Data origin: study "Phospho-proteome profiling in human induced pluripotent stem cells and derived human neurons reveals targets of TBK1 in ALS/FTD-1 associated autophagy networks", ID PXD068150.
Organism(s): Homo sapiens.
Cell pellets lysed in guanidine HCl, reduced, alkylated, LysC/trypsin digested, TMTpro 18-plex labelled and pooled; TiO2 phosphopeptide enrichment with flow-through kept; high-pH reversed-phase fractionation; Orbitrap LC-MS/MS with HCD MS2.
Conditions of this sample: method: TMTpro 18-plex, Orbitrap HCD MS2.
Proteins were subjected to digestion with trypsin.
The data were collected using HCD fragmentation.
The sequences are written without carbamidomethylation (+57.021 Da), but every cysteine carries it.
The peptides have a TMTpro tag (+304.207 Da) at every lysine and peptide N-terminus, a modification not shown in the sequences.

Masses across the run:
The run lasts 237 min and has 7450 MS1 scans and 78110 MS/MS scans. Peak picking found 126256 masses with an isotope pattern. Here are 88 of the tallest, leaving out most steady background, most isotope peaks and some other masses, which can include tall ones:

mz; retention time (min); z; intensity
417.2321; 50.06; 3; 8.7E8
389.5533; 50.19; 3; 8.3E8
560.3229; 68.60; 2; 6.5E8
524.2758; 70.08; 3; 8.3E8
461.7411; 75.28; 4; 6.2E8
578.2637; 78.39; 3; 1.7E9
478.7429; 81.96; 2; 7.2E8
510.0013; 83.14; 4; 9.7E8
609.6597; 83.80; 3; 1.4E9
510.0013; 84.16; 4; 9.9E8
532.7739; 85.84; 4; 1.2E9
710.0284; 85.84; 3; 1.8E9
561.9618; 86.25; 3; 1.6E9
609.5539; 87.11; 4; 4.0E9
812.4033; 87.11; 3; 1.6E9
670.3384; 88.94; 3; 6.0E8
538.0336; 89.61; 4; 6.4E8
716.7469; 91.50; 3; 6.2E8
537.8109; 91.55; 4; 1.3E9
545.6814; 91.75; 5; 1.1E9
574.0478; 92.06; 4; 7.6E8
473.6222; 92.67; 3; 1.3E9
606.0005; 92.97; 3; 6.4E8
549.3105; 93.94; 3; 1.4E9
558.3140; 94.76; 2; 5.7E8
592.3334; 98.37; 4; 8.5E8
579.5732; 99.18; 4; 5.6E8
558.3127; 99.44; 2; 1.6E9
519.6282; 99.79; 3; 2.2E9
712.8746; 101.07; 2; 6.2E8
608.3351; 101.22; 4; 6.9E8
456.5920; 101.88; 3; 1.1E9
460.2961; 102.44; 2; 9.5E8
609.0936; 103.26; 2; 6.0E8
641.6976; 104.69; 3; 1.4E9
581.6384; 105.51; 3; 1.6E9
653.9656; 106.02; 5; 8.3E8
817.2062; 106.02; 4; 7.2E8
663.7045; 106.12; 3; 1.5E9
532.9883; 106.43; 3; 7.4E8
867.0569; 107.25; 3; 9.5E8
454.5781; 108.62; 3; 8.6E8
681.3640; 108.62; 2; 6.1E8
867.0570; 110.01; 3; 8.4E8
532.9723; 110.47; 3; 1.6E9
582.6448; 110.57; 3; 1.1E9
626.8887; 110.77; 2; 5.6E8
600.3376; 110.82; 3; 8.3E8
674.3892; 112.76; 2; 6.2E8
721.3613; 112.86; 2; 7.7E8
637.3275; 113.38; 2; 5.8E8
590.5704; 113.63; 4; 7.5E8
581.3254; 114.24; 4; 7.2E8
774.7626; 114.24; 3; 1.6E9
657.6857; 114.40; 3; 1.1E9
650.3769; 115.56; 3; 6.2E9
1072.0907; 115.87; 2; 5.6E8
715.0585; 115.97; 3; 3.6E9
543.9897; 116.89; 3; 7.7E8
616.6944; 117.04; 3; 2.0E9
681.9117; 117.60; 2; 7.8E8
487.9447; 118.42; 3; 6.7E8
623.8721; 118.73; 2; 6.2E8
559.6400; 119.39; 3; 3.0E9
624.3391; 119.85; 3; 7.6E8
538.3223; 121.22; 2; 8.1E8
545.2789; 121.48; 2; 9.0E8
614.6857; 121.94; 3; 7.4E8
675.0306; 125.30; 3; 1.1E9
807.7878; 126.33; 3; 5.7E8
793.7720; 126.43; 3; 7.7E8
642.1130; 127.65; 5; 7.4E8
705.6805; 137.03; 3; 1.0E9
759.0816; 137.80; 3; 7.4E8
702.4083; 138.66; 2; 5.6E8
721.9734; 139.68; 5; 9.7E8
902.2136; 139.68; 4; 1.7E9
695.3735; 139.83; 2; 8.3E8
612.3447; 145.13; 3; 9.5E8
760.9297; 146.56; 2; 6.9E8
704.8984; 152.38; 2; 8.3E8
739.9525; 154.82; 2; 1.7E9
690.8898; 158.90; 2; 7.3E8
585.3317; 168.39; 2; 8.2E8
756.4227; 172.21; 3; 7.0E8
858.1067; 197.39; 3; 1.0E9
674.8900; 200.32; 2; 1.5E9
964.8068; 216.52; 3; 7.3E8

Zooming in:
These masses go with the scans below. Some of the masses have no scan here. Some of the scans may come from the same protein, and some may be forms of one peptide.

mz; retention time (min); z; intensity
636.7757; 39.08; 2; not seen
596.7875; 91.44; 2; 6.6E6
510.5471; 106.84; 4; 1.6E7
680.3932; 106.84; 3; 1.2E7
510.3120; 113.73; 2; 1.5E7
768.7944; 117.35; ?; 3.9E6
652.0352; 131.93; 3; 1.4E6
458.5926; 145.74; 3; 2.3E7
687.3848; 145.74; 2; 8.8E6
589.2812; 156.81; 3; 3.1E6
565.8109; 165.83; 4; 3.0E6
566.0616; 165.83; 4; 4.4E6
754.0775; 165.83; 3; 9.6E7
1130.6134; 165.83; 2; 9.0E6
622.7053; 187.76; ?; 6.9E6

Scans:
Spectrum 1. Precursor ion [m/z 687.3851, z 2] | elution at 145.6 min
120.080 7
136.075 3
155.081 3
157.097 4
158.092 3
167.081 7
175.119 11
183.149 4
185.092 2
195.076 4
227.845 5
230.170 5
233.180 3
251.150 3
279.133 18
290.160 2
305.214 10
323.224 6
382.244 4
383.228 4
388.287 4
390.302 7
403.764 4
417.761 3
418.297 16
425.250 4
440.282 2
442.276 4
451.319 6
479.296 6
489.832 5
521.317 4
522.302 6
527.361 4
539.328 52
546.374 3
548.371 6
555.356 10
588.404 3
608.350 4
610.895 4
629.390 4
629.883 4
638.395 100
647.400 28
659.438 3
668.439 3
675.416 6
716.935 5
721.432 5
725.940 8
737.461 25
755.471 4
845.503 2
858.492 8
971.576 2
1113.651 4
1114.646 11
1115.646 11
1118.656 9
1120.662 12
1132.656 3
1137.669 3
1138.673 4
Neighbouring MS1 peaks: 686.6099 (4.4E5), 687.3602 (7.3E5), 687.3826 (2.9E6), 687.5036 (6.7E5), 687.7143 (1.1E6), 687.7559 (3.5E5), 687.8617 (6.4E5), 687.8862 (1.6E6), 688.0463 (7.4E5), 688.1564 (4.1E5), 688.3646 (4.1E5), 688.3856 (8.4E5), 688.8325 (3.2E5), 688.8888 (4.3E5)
Shortlist:
* LHLS[Phospho]PPLGR [very strong, 99%]
From: Microtubule-associated serine/threonine-protein kinase 2 (MAST2, Q6P0Q8)
Ions assigned: 175.119 y1, 442.276 y4, 539.328 y5, 418.297 b1, 555.356 b2, 668.439 b3, 158.092 y1-NH3, 425.250 y4-NH3, 522.302 y5-NH3, 608.350 y6-H3PO4, 721.432 y7-H3PO4, 858.492 y8-H3PO4, 737.461 b4-H3PO4, 417.761 b5-H3PO4++, 390.302 a1, 527.361 a2, 638.395 p-H3PO4++, 251.150 HL internal, 305.214 whole tag

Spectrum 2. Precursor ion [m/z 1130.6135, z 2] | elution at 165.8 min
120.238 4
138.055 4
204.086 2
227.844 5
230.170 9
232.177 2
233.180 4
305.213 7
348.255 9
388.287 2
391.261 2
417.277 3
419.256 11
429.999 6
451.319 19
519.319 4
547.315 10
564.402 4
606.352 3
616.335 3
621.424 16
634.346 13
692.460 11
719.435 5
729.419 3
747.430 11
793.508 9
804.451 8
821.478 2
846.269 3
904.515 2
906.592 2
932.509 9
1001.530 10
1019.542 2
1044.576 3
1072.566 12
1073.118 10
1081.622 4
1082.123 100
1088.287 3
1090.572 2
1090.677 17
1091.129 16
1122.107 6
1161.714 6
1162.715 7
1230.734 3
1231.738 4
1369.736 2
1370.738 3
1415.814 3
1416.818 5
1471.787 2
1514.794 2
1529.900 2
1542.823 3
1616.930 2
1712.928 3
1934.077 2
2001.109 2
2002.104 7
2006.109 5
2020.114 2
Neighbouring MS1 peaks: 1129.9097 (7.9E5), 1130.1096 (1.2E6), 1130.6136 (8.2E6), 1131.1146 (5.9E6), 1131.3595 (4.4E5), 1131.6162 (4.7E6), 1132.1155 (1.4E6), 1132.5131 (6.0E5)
Shortlist:
* NQSLGQS[Phospho]APSLTAGLK [very strong, 98%]
From: Microtubule-associated serine/threonine-protein kinase 2 (MAST2, Q6P0Q8)
Ions assigned: 451.319 y1, 564.402 y2, 621.424 y3, 692.460 y4, 793.508 y5, 906.592 y6, 1090.677 y8, 1161.714 y9, 419.256 b1, 547.315 b2, 634.346 b3, 747.430 b4, 804.451 b5, 932.509 b6, 1230.734 y10-H3PO4, 1415.814 y12-H3PO4, 616.335 b3-H2O, 729.419 b4-H2O, 1001.530 b7-H3PO4, 1072.566 b8-H3PO4, 1369.736 b11-H3PO4, 391.261 a1, 519.319 a2, 606.352 a3, 719.435 a4, 904.515 a6, 1081.622 p-H3PO4++, 1122.107 p-NH3++, 305.213 whole tag, 1162.715 y9 M+1, 1231.738 y10-H3PO4 M+1, 1370.738 b11-H3PO4 M+1, 1416.818 y12-H3PO4 M+1

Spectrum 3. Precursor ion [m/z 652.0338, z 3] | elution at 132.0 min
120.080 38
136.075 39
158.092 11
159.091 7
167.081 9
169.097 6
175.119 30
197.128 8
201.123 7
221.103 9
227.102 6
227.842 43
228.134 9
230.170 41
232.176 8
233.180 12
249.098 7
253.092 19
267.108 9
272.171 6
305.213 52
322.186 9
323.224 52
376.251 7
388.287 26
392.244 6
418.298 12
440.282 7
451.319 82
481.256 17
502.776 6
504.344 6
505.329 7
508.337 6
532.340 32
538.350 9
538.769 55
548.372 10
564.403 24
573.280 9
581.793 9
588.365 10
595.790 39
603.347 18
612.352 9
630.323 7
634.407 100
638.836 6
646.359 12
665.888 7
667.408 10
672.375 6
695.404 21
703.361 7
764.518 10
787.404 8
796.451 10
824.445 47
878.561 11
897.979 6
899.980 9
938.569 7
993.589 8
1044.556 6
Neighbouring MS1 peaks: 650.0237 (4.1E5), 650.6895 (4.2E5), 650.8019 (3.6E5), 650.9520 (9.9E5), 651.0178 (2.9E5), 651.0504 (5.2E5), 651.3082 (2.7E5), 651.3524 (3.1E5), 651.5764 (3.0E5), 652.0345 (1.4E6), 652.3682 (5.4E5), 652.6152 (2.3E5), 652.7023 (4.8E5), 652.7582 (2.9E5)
Shortlist:
* LNYEHDNISLK [very strong, 99%]
From: U3 small nucleolar RNA-associated protein 4 homolog (UTP4, Q969X6)
Ions assigned: 451.319 y1, 564.403 y2, 764.518 y4, 878.561 y5, 993.589 y6, 418.298 b1, 532.340 b2, 695.404 b3, 824.445 b4, 481.256 b5++, 538.769 b6++, 595.790 b7++, 634.407 y3-NH3, 703.361 y9-NH3++, 504.344 a2, 667.408 a3, 796.451 a4, 646.359 p-NH3+++, 201.123 IS internal, 228.134 NI internal, 249.098 EH-H2O internal, 253.092 HD internal, 267.108 EH internal, 136.075 imm. Y, 305.213 whole tag

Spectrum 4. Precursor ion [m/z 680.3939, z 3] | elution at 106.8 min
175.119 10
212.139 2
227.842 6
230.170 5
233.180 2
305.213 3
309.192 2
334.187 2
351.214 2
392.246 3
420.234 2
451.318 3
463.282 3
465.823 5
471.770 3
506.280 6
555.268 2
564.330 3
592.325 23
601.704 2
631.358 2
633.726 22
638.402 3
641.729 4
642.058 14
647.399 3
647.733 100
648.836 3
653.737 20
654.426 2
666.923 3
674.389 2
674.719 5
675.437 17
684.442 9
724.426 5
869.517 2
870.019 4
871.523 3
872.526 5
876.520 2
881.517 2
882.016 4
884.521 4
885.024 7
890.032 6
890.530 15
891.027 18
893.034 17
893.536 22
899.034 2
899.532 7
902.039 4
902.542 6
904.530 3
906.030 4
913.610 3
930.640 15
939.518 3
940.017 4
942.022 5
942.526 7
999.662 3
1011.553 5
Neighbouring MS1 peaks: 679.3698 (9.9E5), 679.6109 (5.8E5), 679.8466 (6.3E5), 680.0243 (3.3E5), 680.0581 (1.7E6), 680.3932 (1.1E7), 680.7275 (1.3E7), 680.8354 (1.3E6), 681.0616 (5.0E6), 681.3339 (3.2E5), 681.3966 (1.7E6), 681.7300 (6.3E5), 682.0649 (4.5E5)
Shortlist:
* SAEPPRS[Phospho]PLLKR [very strong, 99%]
From: Microtubule-associated serine/threonine-protein kinase 2 (MAST2, Q6P0Q8) (or a close relative)
Ions assigned: 175.119 y1, 930.640 y5, 465.823 y5++, 724.426 y9++, 392.246 b1, 463.282 b2, 592.325 b3, 942.526 b6, 471.770 b6++, 555.268 b7++, 913.610 y5-NH3, 999.662 y6-H3PO4, 675.437 y9-H3PO4++, 1011.553 b7-H3PO4, 506.280 b7-H3PO4++, 564.330 a3, 647.733 p-H3PO4+++, 674.389 p-H2O+++, 674.719 p-NH3+++, 351.214 PPR internal, 305.213 whole tag

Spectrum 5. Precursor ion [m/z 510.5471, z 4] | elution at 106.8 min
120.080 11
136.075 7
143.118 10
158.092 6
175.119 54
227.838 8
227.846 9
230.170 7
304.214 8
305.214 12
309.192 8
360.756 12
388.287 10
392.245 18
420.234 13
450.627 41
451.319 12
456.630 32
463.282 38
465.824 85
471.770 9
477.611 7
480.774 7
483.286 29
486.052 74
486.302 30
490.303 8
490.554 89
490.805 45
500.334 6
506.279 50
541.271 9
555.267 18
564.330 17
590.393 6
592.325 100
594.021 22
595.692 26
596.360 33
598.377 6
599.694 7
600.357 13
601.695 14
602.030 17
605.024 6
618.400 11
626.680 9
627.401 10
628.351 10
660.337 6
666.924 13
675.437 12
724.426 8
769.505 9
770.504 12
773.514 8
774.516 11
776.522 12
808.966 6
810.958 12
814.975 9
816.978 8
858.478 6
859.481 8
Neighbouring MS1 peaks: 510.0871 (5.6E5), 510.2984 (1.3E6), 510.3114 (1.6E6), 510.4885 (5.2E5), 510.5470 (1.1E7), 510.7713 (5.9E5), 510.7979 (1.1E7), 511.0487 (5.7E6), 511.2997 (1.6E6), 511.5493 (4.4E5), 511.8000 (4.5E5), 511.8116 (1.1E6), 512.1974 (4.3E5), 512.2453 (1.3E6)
The same neutral mass as scan 4, in a different charge state and at about the same time. The peaks in common include that scan's b1, b2, b3, b6++, b7++, y1, y5++ and y9++.
Shortlist:
* SAEPPRS[Phospho]PLLKR [very strong, 99%]
From: Microtubule-associated serine/threonine-protein kinase 2 (MAST2, Q6P0Q8) (or a close relative)
Ions assigned: 175.119 y1, 304.214 y2++, 360.756 y3++, 465.824 y5++, 724.426 y9++, 483.286 y9+++, 392.245 b1, 463.282 b2, 592.325 b3, 471.770 b6++, 555.267 b7++, 660.337 b9++, 158.092 y1-NH3, 590.393 y2-NH3, 500.334 y6-H3PO4++, 675.437 y9-H3PO4++, 506.279 b7-H3PO4++, 564.330 a3, 486.052 p-H3PO4++++, 305.214 whole tag, 486.302 p-H3PO4++++ M+1

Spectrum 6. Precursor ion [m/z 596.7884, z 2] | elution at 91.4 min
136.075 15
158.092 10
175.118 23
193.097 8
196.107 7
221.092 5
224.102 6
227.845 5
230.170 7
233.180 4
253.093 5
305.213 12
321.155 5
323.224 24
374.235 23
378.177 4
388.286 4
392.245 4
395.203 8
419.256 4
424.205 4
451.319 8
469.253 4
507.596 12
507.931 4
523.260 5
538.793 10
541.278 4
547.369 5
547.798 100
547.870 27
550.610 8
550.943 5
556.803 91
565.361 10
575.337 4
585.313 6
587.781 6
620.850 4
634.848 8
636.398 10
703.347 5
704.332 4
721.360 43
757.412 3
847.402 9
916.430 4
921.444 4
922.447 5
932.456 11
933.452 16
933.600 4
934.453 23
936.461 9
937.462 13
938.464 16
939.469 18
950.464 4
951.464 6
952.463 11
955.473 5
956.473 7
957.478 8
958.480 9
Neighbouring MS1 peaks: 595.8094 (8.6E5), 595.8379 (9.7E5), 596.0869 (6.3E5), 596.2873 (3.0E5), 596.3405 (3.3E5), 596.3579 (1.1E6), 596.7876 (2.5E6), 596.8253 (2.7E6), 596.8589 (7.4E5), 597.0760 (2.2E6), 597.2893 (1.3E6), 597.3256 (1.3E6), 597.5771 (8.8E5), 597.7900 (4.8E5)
Shortlist:
* S[Phospho]PTQGYR [very strong, 99%]
From: Microtubule-associated serine/threonine-protein kinase 2 (MAST2, Q6P0Q8)
Ions assigned: 175.118 y1, 395.203 y3, 523.260 y4, 721.360 y6, 158.092 y1-NH3, 321.155 y2-NH3, 378.177 y3-NH3, 703.347 y6-H2O, 704.332 y6-NH3, 757.412 b5-H3PO4, 541.278 a2, 547.798 p-H3PO4++, 587.781 p-H2O++, 136.075 imm. Y, 305.213 whole tag

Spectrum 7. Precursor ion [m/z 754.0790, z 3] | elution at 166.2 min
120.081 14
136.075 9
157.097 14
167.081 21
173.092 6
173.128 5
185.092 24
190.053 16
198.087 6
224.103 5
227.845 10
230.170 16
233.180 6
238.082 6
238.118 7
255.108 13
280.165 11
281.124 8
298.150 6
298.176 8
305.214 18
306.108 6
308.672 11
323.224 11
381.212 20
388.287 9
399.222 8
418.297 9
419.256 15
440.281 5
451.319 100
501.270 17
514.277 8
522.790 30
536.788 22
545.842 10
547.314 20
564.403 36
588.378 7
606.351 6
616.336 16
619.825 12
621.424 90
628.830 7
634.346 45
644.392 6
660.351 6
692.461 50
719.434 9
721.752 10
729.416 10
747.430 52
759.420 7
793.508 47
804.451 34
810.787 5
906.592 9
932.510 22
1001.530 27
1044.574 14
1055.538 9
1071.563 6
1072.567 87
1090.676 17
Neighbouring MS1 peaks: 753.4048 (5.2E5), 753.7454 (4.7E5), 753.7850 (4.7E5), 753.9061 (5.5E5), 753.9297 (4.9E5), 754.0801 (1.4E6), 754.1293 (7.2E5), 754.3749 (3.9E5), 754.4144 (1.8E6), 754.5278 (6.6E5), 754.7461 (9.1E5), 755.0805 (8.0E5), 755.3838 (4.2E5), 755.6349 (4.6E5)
Same neutral mass as scan 2, at another charge and at about the same time. Recurring here: that scan's b6, y1, y2, y3, y4, y5, y6 and y8.
Shortlist:
* NQSLGQS[Phospho]APSLTAGLK [very strong, 99%]
From: Microtubule-associated serine/threonine-protein kinase 2 (MAST2, Q6P0Q8)
Ions assigned: 451.319 y1, 564.403 y2, 621.424 y3, 692.461 y4, 793.508 y5, 906.592 y6, 1090.676 y8, 545.842 y8++, 419.256 b1, 547.314 b2, 634.346 b3, 747.430 b4, 804.451 b5, 932.510 b6, 616.336 b3-H2O, 729.416 b4-H2O, 1001.530 b7-H3PO4, 1072.567 b8-H3PO4, 606.351 a3, 719.434 a4, 157.097 PS-CO internal, 167.081 PS-H2O internal, 173.092 TA internal, 185.092 PS internal, 280.165 PSL-H2O internal, 298.176 PSL internal, 399.222 PSLT internal, 305.214 whole tag

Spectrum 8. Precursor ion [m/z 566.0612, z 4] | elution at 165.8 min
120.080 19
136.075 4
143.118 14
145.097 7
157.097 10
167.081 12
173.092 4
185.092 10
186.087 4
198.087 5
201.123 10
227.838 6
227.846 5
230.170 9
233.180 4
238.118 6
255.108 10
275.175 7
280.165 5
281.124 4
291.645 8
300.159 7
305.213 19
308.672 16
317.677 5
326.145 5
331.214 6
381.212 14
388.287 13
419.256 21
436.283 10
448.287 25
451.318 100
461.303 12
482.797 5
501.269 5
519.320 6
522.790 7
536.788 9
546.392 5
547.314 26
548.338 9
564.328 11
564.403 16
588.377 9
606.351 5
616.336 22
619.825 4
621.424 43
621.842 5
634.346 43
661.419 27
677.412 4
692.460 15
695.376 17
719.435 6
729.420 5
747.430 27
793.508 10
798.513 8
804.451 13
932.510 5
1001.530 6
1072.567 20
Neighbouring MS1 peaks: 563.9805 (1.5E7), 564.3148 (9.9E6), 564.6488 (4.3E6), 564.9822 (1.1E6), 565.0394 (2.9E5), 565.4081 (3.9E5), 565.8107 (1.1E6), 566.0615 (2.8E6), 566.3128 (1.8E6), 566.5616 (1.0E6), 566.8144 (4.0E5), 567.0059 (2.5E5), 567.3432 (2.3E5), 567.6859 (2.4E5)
Shortlist:
* NQSLGQS[Phospho]APSLTAGLK as its M+1 isotope [very strong, 98%]
From: Microtubule-associated serine/threonine-protein kinase 2 (MAST2, Q6P0Q8)
Ions assigned: 451.318 y1, 564.403 y2, 621.424 y3, 692.460 y4, 793.508 y5, 419.256 b1, 547.314 b2, 634.346 b3, 747.430 b4, 804.451 b5, 932.510 b6, 546.392 y2-H2O, 616.336 b3-H2O, 729.420 b4-H2O, 1001.530 b7-H3PO4, 1072.567 b8-H3PO4, 519.320 a2, 606.351 a3, 719.435 a4, 145.097 TA-CO internal, 157.097 PS-CO internal, 167.081 PS-H2O internal, 173.092 TA internal, 185.092 PS internal, 186.087 GQ internal, 201.123 SL internal, 305.213 whole tag

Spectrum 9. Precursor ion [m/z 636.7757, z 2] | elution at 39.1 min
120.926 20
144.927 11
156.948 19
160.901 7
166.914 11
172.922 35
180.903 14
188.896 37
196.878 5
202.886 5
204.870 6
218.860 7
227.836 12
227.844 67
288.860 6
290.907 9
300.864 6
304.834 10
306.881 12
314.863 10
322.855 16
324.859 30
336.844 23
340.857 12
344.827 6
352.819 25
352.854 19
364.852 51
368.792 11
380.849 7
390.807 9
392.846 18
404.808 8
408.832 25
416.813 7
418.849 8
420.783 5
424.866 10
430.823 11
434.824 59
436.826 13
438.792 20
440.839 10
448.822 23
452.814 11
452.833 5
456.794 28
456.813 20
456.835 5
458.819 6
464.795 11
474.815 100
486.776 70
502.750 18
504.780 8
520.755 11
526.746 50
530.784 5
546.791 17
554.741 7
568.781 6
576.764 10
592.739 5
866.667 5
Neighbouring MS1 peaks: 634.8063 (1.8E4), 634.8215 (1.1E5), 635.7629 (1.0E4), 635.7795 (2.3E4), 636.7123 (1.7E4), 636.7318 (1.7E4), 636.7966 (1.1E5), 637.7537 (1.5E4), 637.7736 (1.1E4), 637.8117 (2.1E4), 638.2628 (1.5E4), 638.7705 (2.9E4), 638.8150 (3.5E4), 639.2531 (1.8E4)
Shortlist: no peptide assigned

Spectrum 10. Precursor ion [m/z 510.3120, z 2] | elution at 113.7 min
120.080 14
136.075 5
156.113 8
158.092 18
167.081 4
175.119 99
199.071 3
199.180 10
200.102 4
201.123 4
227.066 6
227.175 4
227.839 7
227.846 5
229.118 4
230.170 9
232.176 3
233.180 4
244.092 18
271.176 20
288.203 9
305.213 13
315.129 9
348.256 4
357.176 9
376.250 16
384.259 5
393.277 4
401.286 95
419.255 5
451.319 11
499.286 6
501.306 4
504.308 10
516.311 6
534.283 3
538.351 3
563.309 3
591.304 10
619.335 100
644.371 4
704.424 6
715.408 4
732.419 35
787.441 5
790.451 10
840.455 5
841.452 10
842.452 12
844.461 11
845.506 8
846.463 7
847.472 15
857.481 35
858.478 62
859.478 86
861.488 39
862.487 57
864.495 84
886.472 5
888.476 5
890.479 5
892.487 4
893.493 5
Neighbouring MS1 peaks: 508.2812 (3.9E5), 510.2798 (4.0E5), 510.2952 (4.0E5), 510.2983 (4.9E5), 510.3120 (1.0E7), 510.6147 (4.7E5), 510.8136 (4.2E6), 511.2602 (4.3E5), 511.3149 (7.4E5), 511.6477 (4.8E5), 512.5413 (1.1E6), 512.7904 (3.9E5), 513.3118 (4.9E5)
Shortlist:
* GGEALLR [moderate, 75%]
From: Fatty acid desaturase 6 (FADS6, Q8N9I5), if the peptide is right
Ions assigned: 175.119 y1, 288.203 y2, 401.286 y3, 419.255 b2, 619.335 b4, 732.419 b5, 845.506 b6, 158.092 y1-NH3, 271.176 y2-NH3, 384.259 y3-NH3, 704.424 a5, 501.306 p-H2O++, 305.213 whole tag

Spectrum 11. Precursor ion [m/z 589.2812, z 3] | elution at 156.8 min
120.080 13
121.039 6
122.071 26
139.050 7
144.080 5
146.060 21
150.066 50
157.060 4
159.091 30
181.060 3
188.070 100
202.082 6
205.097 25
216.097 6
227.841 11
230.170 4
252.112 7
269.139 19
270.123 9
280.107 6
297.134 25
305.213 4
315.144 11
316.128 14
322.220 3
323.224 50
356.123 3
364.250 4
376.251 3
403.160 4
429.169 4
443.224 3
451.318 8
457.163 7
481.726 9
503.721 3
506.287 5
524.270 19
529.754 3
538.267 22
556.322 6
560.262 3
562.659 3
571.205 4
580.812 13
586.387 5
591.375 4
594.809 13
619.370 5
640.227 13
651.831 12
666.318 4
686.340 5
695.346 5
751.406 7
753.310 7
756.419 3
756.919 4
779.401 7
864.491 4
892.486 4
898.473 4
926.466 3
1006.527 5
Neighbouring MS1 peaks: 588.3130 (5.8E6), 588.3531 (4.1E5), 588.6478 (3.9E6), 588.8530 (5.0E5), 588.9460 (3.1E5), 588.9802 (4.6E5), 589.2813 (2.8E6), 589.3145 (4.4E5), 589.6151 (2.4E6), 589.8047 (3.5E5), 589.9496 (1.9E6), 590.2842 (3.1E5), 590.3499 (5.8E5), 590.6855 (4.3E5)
Shortlist: no confident match

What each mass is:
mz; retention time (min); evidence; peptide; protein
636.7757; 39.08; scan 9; unlabelled; -
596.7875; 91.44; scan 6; S[Phospho]PTQGYR; MAST2
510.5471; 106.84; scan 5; SAEPPRS[Phospho]PLLKR; MAST2 (or a close relative)
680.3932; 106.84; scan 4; SAEPPRS[Phospho]PLLKR; MAST2 (or a close relative)
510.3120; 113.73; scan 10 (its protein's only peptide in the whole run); GGEALLR (uncertain); FADS6, if the peptide is right (rests on one peptide)
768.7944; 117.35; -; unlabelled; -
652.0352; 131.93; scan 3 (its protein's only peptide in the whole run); LNYEHDNISLK; UTP4 (rests on one peptide)
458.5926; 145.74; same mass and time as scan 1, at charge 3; LHLS[Phospho]PPLGR; MAST2
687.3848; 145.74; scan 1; LHLS[Phospho]PPLGR; MAST2
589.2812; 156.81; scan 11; unlabelled; -
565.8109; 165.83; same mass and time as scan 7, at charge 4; NQSLGQS[Phospho]APSLTAGLK; MAST2
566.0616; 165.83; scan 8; NQSLGQS[Phospho]APSLTAGLK as its M+1 isotope; MAST2
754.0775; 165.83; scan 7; NQSLGQS[Phospho]APSLTAGLK; MAST2
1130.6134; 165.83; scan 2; NQSLGQS[Phospho]APSLTAGLK; MAST2
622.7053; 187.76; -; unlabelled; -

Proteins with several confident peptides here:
- Scans 1, 2, 4, 5, 6, 7 and 8: 4 peptides of Microtubule-associated serine/threonine-protein kinase 2 (MAST2, Q6P0Q8). These scans cover residues 142-157, 1275-1281, 1378-1386 and 1393-1404 of its 1798 residues. 1 of the peptides could also come from a close relative.